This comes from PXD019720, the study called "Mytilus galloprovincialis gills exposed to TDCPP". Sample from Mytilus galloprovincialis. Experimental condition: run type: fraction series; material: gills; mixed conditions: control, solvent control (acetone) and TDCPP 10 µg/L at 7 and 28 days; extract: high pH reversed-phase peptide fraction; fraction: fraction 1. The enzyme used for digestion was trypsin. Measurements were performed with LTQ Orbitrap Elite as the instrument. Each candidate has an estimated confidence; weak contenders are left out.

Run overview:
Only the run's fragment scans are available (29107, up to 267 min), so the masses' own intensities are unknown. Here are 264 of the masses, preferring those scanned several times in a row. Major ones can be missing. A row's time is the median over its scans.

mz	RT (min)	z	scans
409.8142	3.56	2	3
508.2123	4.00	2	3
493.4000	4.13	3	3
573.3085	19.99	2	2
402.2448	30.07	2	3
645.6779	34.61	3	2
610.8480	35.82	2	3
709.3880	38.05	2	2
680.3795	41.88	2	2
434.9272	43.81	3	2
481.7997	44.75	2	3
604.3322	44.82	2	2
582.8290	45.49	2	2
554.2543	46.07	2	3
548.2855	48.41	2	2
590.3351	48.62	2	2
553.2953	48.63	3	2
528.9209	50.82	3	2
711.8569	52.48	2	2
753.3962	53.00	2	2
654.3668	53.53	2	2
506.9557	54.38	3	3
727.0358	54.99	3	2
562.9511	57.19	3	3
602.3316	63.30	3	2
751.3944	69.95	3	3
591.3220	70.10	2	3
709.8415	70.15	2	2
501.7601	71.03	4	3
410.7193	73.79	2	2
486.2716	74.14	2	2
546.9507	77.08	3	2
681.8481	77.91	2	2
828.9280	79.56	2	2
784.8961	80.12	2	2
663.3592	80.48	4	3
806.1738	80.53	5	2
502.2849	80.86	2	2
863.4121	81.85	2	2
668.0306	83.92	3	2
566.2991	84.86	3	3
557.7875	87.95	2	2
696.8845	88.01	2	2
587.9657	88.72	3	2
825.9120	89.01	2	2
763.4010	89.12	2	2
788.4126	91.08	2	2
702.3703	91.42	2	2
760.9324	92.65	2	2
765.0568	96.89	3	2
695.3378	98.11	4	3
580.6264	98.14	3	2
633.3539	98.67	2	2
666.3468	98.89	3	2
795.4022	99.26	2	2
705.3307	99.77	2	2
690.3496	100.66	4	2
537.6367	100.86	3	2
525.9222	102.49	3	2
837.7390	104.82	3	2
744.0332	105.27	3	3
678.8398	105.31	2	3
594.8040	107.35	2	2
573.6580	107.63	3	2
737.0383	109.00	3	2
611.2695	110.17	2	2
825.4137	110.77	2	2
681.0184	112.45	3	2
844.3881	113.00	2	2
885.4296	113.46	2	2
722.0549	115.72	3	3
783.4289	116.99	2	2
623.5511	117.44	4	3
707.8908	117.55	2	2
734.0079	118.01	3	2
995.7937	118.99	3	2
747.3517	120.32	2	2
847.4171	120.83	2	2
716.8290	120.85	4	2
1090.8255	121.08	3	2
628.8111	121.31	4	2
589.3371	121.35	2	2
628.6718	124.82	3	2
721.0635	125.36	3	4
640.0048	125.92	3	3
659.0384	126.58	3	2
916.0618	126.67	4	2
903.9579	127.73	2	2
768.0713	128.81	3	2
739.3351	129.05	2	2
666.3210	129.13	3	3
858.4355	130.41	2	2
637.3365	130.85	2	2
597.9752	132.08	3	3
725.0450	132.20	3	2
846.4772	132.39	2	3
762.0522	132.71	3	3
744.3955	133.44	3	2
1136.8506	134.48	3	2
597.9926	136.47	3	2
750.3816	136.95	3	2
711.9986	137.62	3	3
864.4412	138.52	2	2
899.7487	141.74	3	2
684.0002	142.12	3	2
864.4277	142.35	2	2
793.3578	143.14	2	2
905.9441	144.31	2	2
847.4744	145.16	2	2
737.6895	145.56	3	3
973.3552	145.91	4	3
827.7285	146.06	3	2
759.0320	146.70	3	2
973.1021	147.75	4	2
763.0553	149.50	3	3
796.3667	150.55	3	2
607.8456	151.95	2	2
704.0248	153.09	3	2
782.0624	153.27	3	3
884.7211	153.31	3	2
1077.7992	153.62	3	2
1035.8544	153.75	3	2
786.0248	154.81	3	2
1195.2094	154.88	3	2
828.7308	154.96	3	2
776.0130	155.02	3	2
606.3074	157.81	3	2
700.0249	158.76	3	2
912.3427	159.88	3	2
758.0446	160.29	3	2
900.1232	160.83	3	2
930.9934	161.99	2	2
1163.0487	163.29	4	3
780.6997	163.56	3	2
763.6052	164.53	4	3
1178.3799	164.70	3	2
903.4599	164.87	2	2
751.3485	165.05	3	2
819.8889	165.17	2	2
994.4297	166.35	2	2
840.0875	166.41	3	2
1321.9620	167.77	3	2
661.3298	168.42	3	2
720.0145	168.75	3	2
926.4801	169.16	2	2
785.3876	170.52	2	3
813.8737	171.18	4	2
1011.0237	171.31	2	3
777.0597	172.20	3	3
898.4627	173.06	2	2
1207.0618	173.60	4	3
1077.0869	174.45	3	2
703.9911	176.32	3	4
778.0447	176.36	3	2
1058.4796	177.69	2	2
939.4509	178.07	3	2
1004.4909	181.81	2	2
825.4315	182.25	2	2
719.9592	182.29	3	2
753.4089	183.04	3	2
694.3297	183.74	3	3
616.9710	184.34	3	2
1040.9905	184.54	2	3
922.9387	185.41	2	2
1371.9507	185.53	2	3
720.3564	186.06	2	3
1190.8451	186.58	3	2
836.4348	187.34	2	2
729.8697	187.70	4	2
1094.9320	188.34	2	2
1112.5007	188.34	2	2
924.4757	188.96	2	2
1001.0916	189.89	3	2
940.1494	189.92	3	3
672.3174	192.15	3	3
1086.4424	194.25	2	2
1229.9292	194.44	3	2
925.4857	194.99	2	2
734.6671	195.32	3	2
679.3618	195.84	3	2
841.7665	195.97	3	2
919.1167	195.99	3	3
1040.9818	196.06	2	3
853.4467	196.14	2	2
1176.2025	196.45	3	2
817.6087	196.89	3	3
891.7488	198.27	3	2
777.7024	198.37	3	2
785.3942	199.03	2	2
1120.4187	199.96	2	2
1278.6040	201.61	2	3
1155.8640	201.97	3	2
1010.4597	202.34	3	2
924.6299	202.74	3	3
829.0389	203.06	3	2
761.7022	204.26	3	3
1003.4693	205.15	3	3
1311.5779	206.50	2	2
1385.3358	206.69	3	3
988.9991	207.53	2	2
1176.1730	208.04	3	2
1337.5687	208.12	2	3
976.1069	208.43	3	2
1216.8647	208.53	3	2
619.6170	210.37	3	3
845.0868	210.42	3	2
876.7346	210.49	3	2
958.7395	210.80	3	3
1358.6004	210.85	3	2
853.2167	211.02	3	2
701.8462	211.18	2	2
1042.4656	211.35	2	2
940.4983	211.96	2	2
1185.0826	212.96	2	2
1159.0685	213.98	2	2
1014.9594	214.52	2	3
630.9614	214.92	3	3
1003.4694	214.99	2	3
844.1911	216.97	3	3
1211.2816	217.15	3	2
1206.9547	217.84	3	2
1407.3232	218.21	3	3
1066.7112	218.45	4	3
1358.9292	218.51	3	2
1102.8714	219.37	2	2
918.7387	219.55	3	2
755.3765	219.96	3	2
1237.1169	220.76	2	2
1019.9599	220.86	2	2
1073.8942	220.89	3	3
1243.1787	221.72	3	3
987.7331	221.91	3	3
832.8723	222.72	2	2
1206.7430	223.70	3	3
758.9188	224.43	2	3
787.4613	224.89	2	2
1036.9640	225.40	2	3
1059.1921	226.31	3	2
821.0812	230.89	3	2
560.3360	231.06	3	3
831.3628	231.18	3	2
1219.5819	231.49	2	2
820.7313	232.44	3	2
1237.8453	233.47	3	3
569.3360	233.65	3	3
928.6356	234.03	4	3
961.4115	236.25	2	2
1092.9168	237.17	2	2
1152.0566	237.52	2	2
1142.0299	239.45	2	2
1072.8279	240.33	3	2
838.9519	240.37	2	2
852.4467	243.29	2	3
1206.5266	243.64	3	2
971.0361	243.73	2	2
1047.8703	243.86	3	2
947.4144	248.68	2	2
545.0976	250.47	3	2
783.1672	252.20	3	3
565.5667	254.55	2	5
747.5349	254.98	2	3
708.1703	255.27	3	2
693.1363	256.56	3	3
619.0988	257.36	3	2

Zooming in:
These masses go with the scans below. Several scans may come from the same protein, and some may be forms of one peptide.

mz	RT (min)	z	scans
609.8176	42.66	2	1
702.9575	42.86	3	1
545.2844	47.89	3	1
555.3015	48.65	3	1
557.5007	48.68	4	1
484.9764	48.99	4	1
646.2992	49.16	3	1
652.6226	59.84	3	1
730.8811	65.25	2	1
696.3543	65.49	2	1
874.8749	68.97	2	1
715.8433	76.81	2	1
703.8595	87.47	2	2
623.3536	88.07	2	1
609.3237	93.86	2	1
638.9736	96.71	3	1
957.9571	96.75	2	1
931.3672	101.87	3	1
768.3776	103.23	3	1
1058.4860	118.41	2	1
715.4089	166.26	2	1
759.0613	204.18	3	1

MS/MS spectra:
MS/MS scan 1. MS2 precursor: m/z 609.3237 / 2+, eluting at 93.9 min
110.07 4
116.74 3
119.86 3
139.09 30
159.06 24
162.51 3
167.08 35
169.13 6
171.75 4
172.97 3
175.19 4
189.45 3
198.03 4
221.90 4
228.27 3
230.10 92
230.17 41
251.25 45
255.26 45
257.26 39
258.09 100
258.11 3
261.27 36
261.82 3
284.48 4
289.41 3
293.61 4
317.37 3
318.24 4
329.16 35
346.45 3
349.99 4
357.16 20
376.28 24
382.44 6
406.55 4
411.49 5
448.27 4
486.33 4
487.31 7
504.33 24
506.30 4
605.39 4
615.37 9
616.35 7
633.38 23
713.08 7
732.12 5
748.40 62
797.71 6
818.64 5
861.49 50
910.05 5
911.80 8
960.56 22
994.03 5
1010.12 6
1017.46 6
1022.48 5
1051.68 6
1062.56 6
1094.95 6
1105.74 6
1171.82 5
Best match: unknown

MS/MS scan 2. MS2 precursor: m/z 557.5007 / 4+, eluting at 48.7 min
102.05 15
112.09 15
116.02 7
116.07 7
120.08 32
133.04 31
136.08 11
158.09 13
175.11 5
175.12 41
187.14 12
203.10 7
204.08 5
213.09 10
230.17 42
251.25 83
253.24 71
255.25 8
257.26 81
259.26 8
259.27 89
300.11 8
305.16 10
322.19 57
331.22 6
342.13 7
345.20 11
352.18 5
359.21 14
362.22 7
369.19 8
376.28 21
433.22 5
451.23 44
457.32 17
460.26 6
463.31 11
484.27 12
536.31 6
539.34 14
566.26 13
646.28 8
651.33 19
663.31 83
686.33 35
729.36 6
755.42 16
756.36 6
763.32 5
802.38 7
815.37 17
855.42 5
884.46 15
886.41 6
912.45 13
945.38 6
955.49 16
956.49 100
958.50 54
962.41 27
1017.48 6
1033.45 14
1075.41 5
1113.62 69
Best match: (tmt)-DRSDEANC(cam)AC(cam)RPDEFR (99%)
Source protein: Heparan sulfate proteoglycan 2 (Perlecan) (MGAL_10B082162, A0A8B6H9R0)
Fragment ions: 102.05 -> immonium E, 112.09 -> immonium R-NH3, 120.08 -> immonium F, 133.04 -> immonium C(cam), 158.09 -> y1-NH3+, 175.12 -> y1+, 230.17 -> whole tag, 305.16 -> y2-NH3+, 322.19 -> y2+, 342.13 -> int PDE, 345.20 -> b1+, 352.18 -> b4++, 369.19 -> int RPD, 433.22 -> y3-H2O+, 451.23 -> y3+, 484.27 -> b2-NH3+, 566.26 -> y4+, 646.28 -> y5-NH3+, 663.31 -> y5+, 686.33 -> b4-NH3+, 802.38 -> y6-NH3+, 815.37 -> b5-NH3+, 886.41 -> b6-NH3+, 962.41 -> y7-NH3+, 1017.48 -> b7+, 1033.45 -> y8-NH3+

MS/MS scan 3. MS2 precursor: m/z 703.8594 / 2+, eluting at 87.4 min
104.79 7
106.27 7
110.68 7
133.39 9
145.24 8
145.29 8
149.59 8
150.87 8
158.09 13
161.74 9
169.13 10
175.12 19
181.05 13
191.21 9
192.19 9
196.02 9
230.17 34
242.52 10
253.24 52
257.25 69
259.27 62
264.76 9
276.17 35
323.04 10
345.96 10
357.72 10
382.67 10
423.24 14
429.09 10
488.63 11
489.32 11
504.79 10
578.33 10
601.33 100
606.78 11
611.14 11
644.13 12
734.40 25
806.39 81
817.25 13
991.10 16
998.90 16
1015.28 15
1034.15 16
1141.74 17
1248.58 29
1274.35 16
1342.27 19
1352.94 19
Best match: (tmt)-EQGFDPVETR (50%)
Source protein: S-adenosyl-L-methionine-dependent tRNA 4-demethylwyosine synthase TYW1 (MGAL_10B054017, A0A8B6FYW2), if the peptide is right
Fragment ions: 158.09 -> y1-NH3+, 175.12 -> y1+, 230.17 -> whole tag, 276.17 -> y2+, 601.33 -> y5+, 806.39 -> b5+

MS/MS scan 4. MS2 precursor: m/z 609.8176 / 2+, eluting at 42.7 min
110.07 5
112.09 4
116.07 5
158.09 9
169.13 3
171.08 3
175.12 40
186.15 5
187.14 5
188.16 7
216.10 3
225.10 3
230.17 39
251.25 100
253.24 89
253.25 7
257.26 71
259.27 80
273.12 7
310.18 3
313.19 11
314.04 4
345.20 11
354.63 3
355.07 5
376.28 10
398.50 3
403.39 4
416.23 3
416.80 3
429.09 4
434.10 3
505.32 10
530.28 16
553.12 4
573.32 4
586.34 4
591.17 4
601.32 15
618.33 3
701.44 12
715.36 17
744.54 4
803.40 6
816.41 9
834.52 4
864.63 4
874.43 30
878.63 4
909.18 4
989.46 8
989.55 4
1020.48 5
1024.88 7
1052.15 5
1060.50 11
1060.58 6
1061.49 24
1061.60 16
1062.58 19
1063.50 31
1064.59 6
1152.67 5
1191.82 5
Best match: (tmt)-DANANTLDR (99%)
Source protein: Uncharacterized protein (MGAL_10B000857, A0A8B6F6K7)
Fragment ions: 112.09 -> immonium R-NH3, 158.09 -> y1-NH3+, 175.12 -> y1+, 230.17 -> whole tag, 273.12 -> y2-NH3+, 345.20 -> b1+, 416.23 -> b2+, 530.28 -> b3+, 573.32 -> a4+, 601.32 -> b4+, 618.33 -> y5+, 715.36 -> b5+, 803.40 -> y7+, 816.41 -> b6+, 874.43 -> y8+

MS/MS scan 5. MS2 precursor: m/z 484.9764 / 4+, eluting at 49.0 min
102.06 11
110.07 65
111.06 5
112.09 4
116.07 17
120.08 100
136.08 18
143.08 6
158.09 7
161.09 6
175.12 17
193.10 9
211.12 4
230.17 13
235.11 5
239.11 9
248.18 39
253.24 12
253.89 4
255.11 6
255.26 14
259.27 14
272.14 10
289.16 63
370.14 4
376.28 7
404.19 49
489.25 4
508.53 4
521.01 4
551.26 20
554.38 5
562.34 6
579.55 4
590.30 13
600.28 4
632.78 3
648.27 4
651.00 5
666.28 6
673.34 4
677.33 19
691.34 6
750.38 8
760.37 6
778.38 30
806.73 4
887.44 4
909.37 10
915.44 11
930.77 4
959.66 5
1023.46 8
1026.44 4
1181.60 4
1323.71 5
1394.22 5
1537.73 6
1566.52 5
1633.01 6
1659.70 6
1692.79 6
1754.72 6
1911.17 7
Best match: (tmt)-STSGDTHLGGEDFDNR (99%)
Source protein: Heat shock 70kDa protein 1/8 (MGAL_10B072421, A0A8B6E734)
Fragment ions: 102.06 -> immonium E, 110.07 -> immonium H, 112.09 -> immonium R-NH3, 120.08 -> immonium F, 158.09 -> y1-NH3+, 175.12 -> y1+, 211.12 -> int TH-CO, 230.17 -> whole tag, 239.11 -> int TH, 272.14 -> y2-NH3+, 289.16 -> y2+, 404.19 -> y3+, 551.26 -> y4+, 648.27 -> y5-H2O+, 666.28 -> y5+, 677.33 -> b5+, 750.38 -> a6+, 760.37 -> b6-H2O+, 778.38 -> b6+, 887.44 -> a7+, 909.37 -> y8+, 915.44 -> b7+

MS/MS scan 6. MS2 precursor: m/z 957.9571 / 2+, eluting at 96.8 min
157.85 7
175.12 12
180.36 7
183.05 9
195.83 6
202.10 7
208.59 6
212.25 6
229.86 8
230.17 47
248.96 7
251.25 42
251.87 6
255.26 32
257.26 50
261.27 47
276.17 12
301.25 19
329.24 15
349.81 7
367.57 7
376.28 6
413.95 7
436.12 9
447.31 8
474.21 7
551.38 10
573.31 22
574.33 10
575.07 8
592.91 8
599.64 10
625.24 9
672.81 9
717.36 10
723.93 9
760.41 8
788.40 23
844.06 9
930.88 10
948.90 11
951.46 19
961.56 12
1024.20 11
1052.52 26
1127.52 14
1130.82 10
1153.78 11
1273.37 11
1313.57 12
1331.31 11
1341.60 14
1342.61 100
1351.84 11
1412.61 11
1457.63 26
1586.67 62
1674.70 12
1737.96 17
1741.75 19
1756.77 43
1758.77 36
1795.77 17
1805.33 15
Best match: (tmt)-VEDSGAYTC(cam)EAINTR (99%)
Source protein: Heparan sulfate proteoglycan 2 (Perlecan) (MGAL_10B082162, A0A8B6H9R0)
Fragment ions: 175.12 -> y1+, 230.17 -> whole tag, 276.17 -> y2+, 301.25 -> a1+, 329.24 -> b1+, 474.21 -> int C(cam)EAI, 573.31 -> b3+, 574.33 -> y5+, 717.36 -> b5+, 760.41 -> a6+, 788.40 -> b6+, 951.46 -> b7+, 1052.52 -> b8+, 1127.52 -> y9+, 1341.60 -> b10+, 1342.61 -> y12+, 1412.61 -> b11+, 1457.63 -> y13+, 1586.67 -> y14+

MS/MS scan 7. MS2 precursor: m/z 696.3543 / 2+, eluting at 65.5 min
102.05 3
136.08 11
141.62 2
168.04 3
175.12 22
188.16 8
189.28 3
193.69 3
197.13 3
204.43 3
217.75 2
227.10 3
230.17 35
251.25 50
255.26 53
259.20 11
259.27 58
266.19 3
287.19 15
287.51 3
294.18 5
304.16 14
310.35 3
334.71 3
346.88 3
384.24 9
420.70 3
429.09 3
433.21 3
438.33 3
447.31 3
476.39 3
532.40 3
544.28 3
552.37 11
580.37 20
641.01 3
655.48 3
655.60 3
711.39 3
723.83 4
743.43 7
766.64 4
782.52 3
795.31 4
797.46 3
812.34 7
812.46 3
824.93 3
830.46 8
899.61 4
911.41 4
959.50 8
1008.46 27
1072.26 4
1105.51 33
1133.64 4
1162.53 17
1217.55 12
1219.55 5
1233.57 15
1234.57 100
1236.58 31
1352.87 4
Best match: (tmt)-GPPVYSEEER (99%)
Source protein: ethanolamine-phosphate cytidylyltransferase (MGAL_10B040346, A0A8B6HPI9)
Fragment ions: 102.05 -> immonium E, 136.08 -> immonium Y, 175.12 -> y1+, 230.17 -> whole tag, 259.20 -> a1+, 287.19 -> b1+, 294.18 -> int PPV, 304.16 -> y2+, 384.24 -> b2+, 433.21 -> y3+, 544.28 -> int PPVYS, 552.37 -> a4+, 580.37 -> b4+, 743.43 -> b5+, 795.31 -> y6-NH3+, 812.34 -> y6+, 812.46 -> b6-H2O+, 830.46 -> b6+, 911.41 -> y7+, 959.50 -> b7+, 1008.46 -> y8+, 1105.51 -> y9+

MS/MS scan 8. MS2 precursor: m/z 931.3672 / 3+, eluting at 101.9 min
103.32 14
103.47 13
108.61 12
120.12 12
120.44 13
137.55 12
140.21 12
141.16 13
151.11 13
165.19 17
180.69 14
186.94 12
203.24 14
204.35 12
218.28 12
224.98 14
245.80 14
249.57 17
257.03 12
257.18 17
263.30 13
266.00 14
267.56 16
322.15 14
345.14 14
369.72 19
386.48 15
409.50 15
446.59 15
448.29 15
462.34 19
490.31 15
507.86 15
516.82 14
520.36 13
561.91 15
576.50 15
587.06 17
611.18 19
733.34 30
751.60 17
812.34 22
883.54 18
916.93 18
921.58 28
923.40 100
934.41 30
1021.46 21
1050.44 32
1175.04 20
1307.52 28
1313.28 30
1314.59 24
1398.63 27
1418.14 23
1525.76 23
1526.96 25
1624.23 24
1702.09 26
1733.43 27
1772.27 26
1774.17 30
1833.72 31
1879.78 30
Best match: (tmt)-DC(cam)LDNSDEEGC(cam)GC(cam)QPNEFTC(cam)R (60%)
Source protein: Heparan sulfate proteoglycan 2 (Perlecan) (MGAL_10B082162, A0A8B6H9R0), if the peptide is right
Fragment ions: 733.34 -> b4+, 923.40 -> y7+, 934.41 -> b6+, 1307.52 -> b9+

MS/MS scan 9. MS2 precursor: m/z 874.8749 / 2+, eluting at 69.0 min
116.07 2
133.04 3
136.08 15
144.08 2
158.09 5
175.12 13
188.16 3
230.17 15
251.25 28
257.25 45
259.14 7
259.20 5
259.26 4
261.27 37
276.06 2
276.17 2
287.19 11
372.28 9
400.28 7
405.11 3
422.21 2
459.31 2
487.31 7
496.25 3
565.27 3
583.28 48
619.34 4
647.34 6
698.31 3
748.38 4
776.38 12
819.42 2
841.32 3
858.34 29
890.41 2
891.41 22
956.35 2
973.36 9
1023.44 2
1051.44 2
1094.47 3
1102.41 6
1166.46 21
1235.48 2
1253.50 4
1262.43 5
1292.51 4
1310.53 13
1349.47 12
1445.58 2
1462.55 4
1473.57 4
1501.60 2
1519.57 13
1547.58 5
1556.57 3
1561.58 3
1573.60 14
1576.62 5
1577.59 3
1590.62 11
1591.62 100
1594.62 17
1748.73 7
Best match: (tmt)-GLSC(cam)EDC(cam)DSGYTR (99%)
Source protein: Heparan sulfate proteoglycan 2 (Perlecan) (MGAL_10B082162, A0A8B6H9R0)
Fragment ions: 133.04 -> immonium C(cam), 136.08 -> immonium Y, 158.09 -> y1-NH3+, 175.12 -> y1+, 230.17 -> whole tag, 259.14 -> y2-NH3+, 259.20 -> a1+, 276.06 -> int DC(cam), 276.17 -> y2+, 287.19 -> b1+, 372.28 -> a2+, 400.28 -> b2+, 405.11 -> int C(cam)ED, 422.21 -> y3-NH3+, 459.31 -> a3+, 487.31 -> b3+, 496.25 -> y4+, 565.27 -> y5-H2O+, 583.28 -> y5+, 619.34 -> a4+, 647.34 -> b4+, 698.31 -> y6+, 748.38 -> a5+, 776.38 -> b5+, 841.32 -> y7-NH3+, 858.34 -> y7+, 891.41 -> b6+, 956.35 -> y8-NH3+, 973.36 -> y8+, 1023.44 -> a7+, 1051.44 -> b7+, 1102.41 -> y9+, 1166.46 -> b8+, 1235.48 -> b9-H2O+, 1253.50 -> b9+, 1262.43 -> y10+, 1292.51 -> b10-H2O+, 1310.53 -> b10+, 1349.47 -> y11+, 1445.58 -> a11+, 1462.55 -> y12+, 1473.57 -> b11+, 1748.73 -> precursor+

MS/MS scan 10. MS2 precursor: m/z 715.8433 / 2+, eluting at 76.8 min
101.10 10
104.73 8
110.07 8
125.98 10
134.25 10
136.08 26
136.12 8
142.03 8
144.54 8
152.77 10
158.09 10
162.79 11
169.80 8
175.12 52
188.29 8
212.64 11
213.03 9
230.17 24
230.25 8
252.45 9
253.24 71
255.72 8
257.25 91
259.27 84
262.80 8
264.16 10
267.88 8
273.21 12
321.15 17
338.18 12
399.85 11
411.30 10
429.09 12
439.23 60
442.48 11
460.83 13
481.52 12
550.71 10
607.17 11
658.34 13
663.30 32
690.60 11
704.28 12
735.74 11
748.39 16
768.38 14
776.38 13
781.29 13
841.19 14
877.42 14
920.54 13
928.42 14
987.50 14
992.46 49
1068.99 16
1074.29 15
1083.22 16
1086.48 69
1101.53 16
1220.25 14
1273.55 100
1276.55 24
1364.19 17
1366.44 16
Best match: (tmt)-DGTC(cam)ITDTYR (99%)
Source protein: Heparan sulfate proteoglycan 2 (Perlecan) (MGAL_10B082162, A0A8B6H9R0)
Fragment ions: 136.08 -> immonium Y, 158.09 -> y1-NH3+, 175.12 -> y1+, 230.17 -> whole tag, 321.15 -> y2-NH3+, 338.18 -> y2+, 439.23 -> y3+, 663.30 -> b4+, 748.39 -> a5+, 768.38 -> y6+, 776.38 -> b5+, 877.42 -> b6+, 928.42 -> y7+, 992.46 -> b7+, 1086.48 -> y9+

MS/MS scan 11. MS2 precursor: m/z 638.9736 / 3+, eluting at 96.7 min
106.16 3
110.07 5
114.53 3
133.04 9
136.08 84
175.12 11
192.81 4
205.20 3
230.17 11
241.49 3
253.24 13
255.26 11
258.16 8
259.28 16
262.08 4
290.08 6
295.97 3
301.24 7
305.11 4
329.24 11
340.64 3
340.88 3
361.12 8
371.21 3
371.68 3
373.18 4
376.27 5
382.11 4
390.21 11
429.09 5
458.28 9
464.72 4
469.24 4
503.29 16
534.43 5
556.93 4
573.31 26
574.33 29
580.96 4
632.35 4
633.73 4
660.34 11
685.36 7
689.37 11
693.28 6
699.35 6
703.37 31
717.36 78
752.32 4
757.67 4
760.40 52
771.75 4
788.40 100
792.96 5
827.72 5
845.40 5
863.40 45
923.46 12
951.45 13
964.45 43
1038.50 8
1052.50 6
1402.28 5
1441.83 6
The same neutral mass as scan 6, at another charge and at about the same time. Recurring here: scan 6's b1+, b3+, b5+, b6+, b7+, b8+, y1+ and y5+.
Best match: (tmt)-VEDSGAYTC(cam)EAINTR (99%)
Source protein: Heparan sulfate proteoglycan 2 (Perlecan) (MGAL_10B082162, A0A8B6H9R0)
Fragment ions: 133.04 -> immonium C(cam), 136.08 -> immonium Y, 175.12 -> y1+, 230.17 -> whole tag, 258.16 -> y2-H2O+, 262.08 -> int TC(cam), 290.08 -> int C(cam)E, 301.24 -> a1+, 329.24 -> b1+, 361.12 -> int C(cam)EA, 373.18 -> y3-NH3+, 390.21 -> y3+, 458.28 -> b2+, 503.29 -> y4+, 573.31 -> b3+, 574.33 -> y5+, 632.35 -> a4+, 660.34 -> b4+, 685.36 -> y6-H2O+, 689.37 -> a5+, 699.35 -> b5-H2O+, 703.37 -> y6+, 717.36 -> b5+, 760.40 -> a6+, 788.40 -> b6+, 845.40 -> y7-H2O+, 863.40 -> y7+, 923.46 -> a7+, 951.45 -> b7+, 964.45 -> y8+, 1052.50 -> b8+

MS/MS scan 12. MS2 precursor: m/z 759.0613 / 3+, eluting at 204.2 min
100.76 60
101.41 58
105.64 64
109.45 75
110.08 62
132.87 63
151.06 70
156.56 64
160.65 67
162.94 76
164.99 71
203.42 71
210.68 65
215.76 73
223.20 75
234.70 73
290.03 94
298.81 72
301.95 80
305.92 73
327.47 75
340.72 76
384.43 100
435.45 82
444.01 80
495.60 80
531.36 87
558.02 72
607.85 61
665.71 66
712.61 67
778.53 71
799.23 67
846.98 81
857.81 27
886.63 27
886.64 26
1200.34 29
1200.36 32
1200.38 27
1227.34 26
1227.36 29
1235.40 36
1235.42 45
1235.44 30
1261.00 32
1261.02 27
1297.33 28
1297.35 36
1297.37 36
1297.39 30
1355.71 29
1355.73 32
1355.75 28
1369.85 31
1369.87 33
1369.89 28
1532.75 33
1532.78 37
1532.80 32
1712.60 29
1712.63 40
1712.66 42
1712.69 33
Best match: not identified

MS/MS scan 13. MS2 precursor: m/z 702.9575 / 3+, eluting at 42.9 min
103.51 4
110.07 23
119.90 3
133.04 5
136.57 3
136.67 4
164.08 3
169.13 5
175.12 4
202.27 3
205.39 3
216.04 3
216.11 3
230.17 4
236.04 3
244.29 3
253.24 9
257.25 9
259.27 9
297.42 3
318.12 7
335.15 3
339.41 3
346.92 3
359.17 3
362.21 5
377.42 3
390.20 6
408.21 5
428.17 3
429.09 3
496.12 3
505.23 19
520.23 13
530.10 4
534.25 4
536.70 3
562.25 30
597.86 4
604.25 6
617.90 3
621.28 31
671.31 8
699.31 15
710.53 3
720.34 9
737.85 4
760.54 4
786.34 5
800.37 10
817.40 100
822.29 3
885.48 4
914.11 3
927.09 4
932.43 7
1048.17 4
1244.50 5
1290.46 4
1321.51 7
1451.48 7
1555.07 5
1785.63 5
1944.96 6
Best match: (tmt)-C(cam)N(deam)GHSNDC(cam)DPVTGQC(cam)R (99%)
Source protein: Heparan sulfate proteoglycan 2 (Perlecan) (MGAL_10B082162, A0A8B6H9R0)
Fragment ions: 110.07 -> immonium H, 133.04 -> immonium C(cam), 175.12 -> y1+, 230.17 -> whole tag, 318.12 -> y2-NH3+, 335.15 -> y2+, 362.21 -> a1+, 390.20 -> b1+, 505.23 -> b2+, 520.23 -> y4+, 534.25 -> a3+, 562.25 -> b3+, 621.28 -> y5+, 671.31 -> a4+, 699.31 -> b4+, 720.34 -> y6+, 786.34 -> b5+, 800.37 -> y7-NH3+, 817.40 -> y7+, 932.43 -> y8+, 1290.46 -> b9+, 1321.51 -> y11+

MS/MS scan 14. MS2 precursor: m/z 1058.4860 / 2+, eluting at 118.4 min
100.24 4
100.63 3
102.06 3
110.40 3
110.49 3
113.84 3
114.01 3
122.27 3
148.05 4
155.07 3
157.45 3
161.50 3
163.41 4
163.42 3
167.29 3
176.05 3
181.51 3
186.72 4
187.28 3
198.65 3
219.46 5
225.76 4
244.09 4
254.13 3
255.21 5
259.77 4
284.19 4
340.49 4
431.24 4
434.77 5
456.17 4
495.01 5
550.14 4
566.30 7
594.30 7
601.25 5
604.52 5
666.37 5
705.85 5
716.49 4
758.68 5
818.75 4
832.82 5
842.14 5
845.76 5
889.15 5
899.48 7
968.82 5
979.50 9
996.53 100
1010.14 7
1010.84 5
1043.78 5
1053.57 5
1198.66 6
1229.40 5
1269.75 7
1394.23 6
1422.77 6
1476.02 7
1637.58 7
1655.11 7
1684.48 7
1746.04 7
Best match: (ac)-TGENETVTMDPPHVYVER (60%)
Source protein: Nucleoside diphosphate kinase homolog 5 (MGAL_10B026190, A0A8B6DBB7), if the peptide is right
Fragment ions: 102.06 -> immonium E, 431.24 -> int PPHV, 566.30 -> y4+, 594.30 -> int PPHVY, 899.48 -> y7+, 979.50 -> y8-NH3+, 996.53 -> y8+

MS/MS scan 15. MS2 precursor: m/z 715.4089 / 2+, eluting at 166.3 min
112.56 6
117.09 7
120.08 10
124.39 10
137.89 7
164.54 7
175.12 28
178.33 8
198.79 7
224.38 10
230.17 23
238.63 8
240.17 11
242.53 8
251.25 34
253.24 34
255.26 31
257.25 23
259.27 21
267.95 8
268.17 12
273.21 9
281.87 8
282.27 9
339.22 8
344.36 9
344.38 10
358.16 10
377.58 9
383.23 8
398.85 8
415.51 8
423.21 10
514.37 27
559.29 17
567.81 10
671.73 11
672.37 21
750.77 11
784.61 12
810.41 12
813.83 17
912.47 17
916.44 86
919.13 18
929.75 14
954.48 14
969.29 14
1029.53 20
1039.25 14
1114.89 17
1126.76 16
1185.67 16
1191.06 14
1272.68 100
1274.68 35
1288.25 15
Best match: (tmt)-AEEIEDIILR (70%)
Source protein: Nucleoside diphosphate kinase homolog 5 (MGAL_10B026190, A0A8B6DBB7), if the peptide is right
Fragment ions: 175.12 -> y1+, 230.17 -> whole tag, 273.21 -> a1+, 358.16 -> int IED, 514.37 -> y4+, 559.29 -> b3+, 672.37 -> b4+, 916.44 -> b6+, 1029.53 -> b7+

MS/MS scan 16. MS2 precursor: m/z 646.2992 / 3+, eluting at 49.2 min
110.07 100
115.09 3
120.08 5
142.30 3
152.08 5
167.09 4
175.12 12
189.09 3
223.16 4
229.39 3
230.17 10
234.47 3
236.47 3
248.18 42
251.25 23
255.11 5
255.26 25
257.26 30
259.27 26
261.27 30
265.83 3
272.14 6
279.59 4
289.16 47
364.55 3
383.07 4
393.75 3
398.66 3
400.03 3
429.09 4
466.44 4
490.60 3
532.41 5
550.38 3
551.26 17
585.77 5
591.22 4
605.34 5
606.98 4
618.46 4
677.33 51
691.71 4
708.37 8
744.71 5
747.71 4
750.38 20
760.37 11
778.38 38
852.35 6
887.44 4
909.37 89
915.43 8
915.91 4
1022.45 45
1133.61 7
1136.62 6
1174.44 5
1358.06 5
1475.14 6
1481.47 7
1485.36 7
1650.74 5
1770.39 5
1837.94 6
The same neutral mass as scan 5, in a different charge state and at about the same time. Recurring here: that scan's b5+, b6+, b7+, y1+, y2+, y4+ and y8+.
Best match: (tmt)-STSGDTHLGGEDFDNR (99%)
Source protein: Heat shock 70kDa protein 1/8 (MGAL_10B072421, A0A8B6E734)
Fragment ions: 110.07 -> immonium H, 120.08 -> immonium F, 175.12 -> y1+, 189.09 -> int TS, 230.17 -> whole tag, 272.14 -> y2-NH3+, 289.16 -> y2+, 551.26 -> y4+, 677.33 -> b5+, 750.38 -> a6+, 760.37 -> b6-H2O+, 778.38 -> b6+, 852.35 -> y7+, 887.44 -> a7+, 909.37 -> y8+, 915.43 -> b7+, 1022.45 -> y9+

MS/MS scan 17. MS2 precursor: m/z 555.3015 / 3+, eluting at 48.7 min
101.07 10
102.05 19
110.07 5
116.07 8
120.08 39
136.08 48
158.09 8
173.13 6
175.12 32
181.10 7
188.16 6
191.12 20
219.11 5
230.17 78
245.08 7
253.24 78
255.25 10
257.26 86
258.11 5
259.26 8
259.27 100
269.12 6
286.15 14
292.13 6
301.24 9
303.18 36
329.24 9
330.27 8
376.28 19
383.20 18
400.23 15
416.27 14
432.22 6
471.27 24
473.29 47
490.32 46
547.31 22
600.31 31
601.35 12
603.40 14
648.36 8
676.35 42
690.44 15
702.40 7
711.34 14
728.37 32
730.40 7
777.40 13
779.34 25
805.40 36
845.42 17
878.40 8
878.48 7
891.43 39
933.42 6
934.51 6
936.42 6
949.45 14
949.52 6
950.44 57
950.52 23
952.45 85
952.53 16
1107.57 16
Best match: K(tmt)DQEDESLNK(tmt) (90%)
Source protein: Rho GDP-dissociation inhibitor 3 (MGAL_10B057277, A0A8B6CIZ4)
Fragment ions: 101.07 -> immonium Q, 102.05 -> immonium E, 230.17 -> whole tag, 330.27 -> a1+, 376.28 -> y1+, 473.29 -> b2+, 490.32 -> y2+, 601.35 -> b3+, 603.40 -> y3+, 690.44 -> y4+, 702.40 -> a4+, 730.40 -> b4+, 845.42 -> b5+, 934.51 -> y6+

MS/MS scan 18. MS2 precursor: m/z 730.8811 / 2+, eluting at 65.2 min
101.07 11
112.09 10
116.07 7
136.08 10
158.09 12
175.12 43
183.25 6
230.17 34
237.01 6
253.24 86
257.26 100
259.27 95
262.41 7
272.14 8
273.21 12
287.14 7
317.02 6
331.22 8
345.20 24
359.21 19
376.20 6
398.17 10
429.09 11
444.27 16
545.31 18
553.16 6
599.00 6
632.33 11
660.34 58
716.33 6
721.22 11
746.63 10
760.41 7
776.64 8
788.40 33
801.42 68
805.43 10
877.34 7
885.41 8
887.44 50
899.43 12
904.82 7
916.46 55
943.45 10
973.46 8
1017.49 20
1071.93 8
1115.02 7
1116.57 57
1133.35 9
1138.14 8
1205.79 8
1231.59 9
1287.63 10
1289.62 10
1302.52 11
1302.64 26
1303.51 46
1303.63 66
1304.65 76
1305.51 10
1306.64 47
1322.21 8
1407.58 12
Best match: (tmt)-DVTDQQLQER (99%)
Source protein: long-chain-fatty-acid--CoA ligase (MGAL_10B048638, A0A8B6BSQ7)
Fragment ions: 101.07 -> immonium Q, 112.09 -> immonium R-NH3, 158.09 -> y1-NH3+, 175.12 -> y1+, 230.17 -> whole tag, 287.14 -> y2-NH3+, 345.20 -> b1+, 444.27 -> b2+, 545.31 -> b3+, 660.34 -> b4+, 760.41 -> a5+, 788.40 -> b5+, 801.42 -> y6+, 899.43 -> b6-NH3+, 916.46 -> b6+, 1017.49 -> y8+, 1116.57 -> y9+

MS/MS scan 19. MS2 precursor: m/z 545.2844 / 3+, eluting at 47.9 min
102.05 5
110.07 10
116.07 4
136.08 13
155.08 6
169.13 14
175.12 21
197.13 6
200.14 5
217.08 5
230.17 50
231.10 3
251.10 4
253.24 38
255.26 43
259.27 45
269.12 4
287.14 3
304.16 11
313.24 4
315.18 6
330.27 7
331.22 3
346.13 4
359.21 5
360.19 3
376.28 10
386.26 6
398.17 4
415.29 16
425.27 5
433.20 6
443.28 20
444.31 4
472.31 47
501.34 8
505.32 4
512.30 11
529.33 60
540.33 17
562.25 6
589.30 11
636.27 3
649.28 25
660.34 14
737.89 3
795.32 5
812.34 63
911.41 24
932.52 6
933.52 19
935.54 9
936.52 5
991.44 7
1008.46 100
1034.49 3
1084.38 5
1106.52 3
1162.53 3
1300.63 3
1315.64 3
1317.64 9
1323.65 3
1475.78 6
Against scan 7, this peptide measures about 242.14 Da heavier. Recurring here: scan 7's y1+, y2+, y3+, y6+, y7+ and y8+. Shifted by that mass: scan 7's b1+ to 529.33 (b3+ here).
Best match: NK(tmt)GPPVYSEEER (99%)
Source protein: ethanolamine-phosphate cytidylyltransferase (MGAL_10B040346, A0A8B6HPI9)
Fragment ions: 102.05 -> immonium E, 136.08 -> immonium Y, 155.08 -> int GP, 169.13 -> int PV-CO, 175.12 -> y1+, 197.13 -> int PV, 217.08 -> int SE, 230.17 -> whole tag, 251.10 -> int YS, 287.14 -> y2-NH3+, 304.16 -> y2+, 346.13 -> int SEE, 360.19 -> int PVY, 415.29 -> int K(tmt)G, 433.20 -> y3+, 444.31 -> a2+, 472.31 -> b2+, 501.34 -> a3+, 512.30 -> b3-NH3+, 529.33 -> b3+, 562.25 -> y4+, 649.28 -> y5+, 795.32 -> y6-NH3+, 812.34 -> y6+, 911.41 -> y7+, 991.44 -> y8-NH3+, 1008.46 -> y8+, 1162.53 -> y10+

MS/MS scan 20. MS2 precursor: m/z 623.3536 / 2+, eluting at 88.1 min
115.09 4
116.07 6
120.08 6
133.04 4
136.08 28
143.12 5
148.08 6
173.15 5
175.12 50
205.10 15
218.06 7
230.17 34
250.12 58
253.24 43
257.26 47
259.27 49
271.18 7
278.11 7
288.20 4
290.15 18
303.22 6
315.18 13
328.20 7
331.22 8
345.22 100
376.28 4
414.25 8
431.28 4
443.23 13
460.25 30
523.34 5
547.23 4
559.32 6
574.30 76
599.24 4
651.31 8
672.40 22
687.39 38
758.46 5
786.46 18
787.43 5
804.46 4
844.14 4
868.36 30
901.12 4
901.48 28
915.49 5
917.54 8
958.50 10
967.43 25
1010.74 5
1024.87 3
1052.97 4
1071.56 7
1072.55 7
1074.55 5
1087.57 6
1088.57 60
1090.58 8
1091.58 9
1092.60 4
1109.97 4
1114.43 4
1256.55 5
Best match: (tmt)-TQDIVN(deam)GLR (99%)
Source protein: F-actin-capping protein subunit beta (MGAL_10B051770, A0A8B6EAL5)
Fragment ions: 175.12 -> y1+, 230.17 -> whole tag, 271.18 -> y2-NH3+, 288.20 -> y2+, 303.22 -> a1+, 328.20 -> y3-NH3+, 331.22 -> b1+, 345.22 -> y3+, 431.28 -> a2+, 443.23 -> y4-NH3+, 460.25 -> y4+, 559.32 -> y5+, 574.30 -> b3+, 672.40 -> y6+, 687.39 -> b4+, 758.46 -> a5+, 786.46 -> b5+, 787.43 -> y7+, 901.48 -> b6+, 915.49 -> y8+, 958.50 -> b7+

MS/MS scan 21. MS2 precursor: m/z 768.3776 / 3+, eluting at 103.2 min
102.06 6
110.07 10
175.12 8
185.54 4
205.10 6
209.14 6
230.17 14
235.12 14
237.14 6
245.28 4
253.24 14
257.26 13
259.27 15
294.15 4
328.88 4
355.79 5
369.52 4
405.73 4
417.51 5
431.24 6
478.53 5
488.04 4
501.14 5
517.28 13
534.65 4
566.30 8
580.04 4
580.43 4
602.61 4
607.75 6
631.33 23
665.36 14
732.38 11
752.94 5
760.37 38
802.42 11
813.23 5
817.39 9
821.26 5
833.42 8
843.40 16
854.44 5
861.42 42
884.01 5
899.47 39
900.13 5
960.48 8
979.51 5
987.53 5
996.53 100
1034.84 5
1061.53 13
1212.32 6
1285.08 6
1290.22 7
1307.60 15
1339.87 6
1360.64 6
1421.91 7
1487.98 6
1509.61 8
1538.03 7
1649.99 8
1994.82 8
Best match: (tmt)-TGENETVTMDPPHVYVER (99%)
Source protein: Nucleoside diphosphate kinase homolog 5 (MGAL_10B026190, A0A8B6DBB7)
Fragment ions: 102.06 -> immonium E, 110.07 -> immonium H, 175.12 -> y1+, 209.14 -> int HV-CO, 230.17 -> whole tag, 235.12 -> int PH, 237.14 -> int HV, 431.24 -> int PPHV, 517.28 -> b3+, 566.30 -> y4+, 631.33 -> b4+, 665.36 -> y5+, 732.38 -> a5+, 760.37 -> b5+, 802.42 -> y6+, 833.42 -> a6+, 843.40 -> b6-H2O+, 861.42 -> b6+, 899.47 -> y7+, 960.48 -> b7+, 979.51 -> y8-NH3+, 996.53 -> y8+, 1061.53 -> b8+, 1307.60 -> b10+

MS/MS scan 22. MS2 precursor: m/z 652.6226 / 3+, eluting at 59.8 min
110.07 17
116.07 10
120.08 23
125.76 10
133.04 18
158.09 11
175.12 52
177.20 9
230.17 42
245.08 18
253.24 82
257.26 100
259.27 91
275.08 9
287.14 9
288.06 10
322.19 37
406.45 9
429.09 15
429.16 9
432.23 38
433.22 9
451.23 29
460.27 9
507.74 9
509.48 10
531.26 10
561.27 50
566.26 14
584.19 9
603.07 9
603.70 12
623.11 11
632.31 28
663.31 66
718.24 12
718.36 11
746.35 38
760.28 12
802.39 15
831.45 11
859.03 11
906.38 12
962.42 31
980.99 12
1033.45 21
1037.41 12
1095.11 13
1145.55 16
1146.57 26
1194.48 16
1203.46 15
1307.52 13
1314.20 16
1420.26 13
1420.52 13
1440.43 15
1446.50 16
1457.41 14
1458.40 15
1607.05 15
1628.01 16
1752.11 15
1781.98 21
Against scan 2, this peptide measures about 271.13 Da lighter. The peaks in common include that scan's y1+, y2+, y3+, y4+ and y5+. Shifted by that mass: that scan's b7+ to 746.35 (b5+ here).
Best match: (tmt)-SDEANC(cam)AC(cam)RPDEFR (99%)
Source protein: Heparan sulfate proteoglycan 2 (Perlecan) (MGAL_10B082162, A0A8B6H9R0)
Fragment ions: 120.08 -> immonium F, 133.04 -> immonium C(cam), 158.09 -> y1-NH3+, 175.12 -> y1+, 230.17 -> whole tag, 322.19 -> y2+, 432.23 -> b2+, 433.22 -> y3-H2O+, 451.23 -> y3+, 561.27 -> b3+, 566.26 -> y4+, 632.31 -> b4+, 663.31 -> y5+, 718.36 -> a5+, 746.35 -> b5+, 802.39 -> y6-NH3+, 906.38 -> b6+, 962.42 -> y7-NH3+, 1033.45 -> y8-NH3+, 1307.52 -> y10-NH3+

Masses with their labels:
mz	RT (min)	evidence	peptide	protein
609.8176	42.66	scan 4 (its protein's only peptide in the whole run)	(tmt)-DANANTLDR	Uncharacterized protein (A0A8B6F6K7) (rests on one peptide)
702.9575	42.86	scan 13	(tmt)-C(cam)N(deam)GHSNDC(cam)DPVTGQC(cam)R	Heparan sulfate proteoglycan 2 (Perlecan) (A0A8B6H9R0)
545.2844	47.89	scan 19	NK(tmt)GPPVYSEEER	ethanolamine-phosphate cytidylyltransferase (A0A8B6HPI9)
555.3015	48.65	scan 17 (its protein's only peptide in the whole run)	K(tmt)DQEDESLNK(tmt)	Rho GDP-dissociation inhibitor 3 (A0A8B6CIZ4) (rests on one peptide)
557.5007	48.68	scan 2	(tmt)-DRSDEANC(cam)AC(cam)RPDEFR	Heparan sulfate proteoglycan 2 (Perlecan) (A0A8B6H9R0)
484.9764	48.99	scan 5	(tmt)-STSGDTHLGGEDFDNR	Heat shock 70kDa protein 1/8 (A0A8B6E734)
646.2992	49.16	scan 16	(tmt)-STSGDTHLGGEDFDNR	Heat shock 70kDa protein 1/8 (A0A8B6E734)
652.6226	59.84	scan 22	(tmt)-SDEANC(cam)AC(cam)RPDEFR	Heparan sulfate proteoglycan 2 (Perlecan) (A0A8B6H9R0)
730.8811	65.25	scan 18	(tmt)-DVTDQQLQER	long-chain-fatty-acid--CoA ligase (A0A8B6BSQ7)
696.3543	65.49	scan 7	(tmt)-GPPVYSEEER	ethanolamine-phosphate cytidylyltransferase (A0A8B6HPI9)
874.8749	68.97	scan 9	(tmt)-GLSC(cam)EDC(cam)DSGYTR	Heparan sulfate proteoglycan 2 (Perlecan) (A0A8B6H9R0)
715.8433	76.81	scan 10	(tmt)-DGTC(cam)ITDTYR	Heparan sulfate proteoglycan 2 (Perlecan) (A0A8B6H9R0)
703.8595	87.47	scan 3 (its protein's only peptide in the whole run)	(tmt)-EQGFDPVETR (uncertain)	S-adenosyl-L-methionine-dependent tRNA 4-demethylwyosine synthase TYW1 (A0A8B6FYW2), if the peptide is right (rests on one peptide)
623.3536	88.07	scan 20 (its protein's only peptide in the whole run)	(tmt)-TQDIVN(deam)GLR	F-actin-capping protein subunit beta (A0A8B6EAL5) (rests on one peptide)
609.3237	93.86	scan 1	unknown	-
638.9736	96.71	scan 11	(tmt)-VEDSGAYTC(cam)EAINTR	Heparan sulfate proteoglycan 2 (Perlecan) (A0A8B6H9R0)
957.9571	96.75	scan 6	(tmt)-VEDSGAYTC(cam)EAINTR	Heparan sulfate proteoglycan 2 (Perlecan) (A0A8B6H9R0)
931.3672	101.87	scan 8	(tmt)-DC(cam)LDNSDEEGC(cam)GC(cam)QPNEFTC(cam)R (uncertain)	Heparan sulfate proteoglycan 2 (Perlecan) (A0A8B6H9R0), if the peptide is right
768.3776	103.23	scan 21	(tmt)-TGENETVTMDPPHVYVER	Nucleoside diphosphate kinase homolog 5 (A0A8B6DBB7)
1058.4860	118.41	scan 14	(ac)-TGENETVTMDPPHVYVER (uncertain)	Nucleoside diphosphate kinase homolog 5 (A0A8B6DBB7), if the peptide is right
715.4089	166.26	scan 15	(tmt)-AEEIEDIILR (uncertain)	Nucleoside diphosphate kinase homolog 5 (A0A8B6DBB7), if the peptide is right
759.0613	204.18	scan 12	unknown	-

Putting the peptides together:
- Scans 2, 6, 9, 10, 11, 13 and 22: 6 peptides of Heparan sulfate proteoglycan 2 (Perlecan) (MGAL_10B082162, A0A8B6H9R0). These scans cover residues 513-528, 699-708, 1124-1138, 1422-1437 and 1796-1808 of its 2284 residues. Scan 8 may belong here too.
- Scans 7 and 19: 2 peptides of ethanolamine-phosphate cytidylyltransferase (MGAL_10B040346, A0A8B6HPI9). These scans cover residues 63-74 of its 134 residues.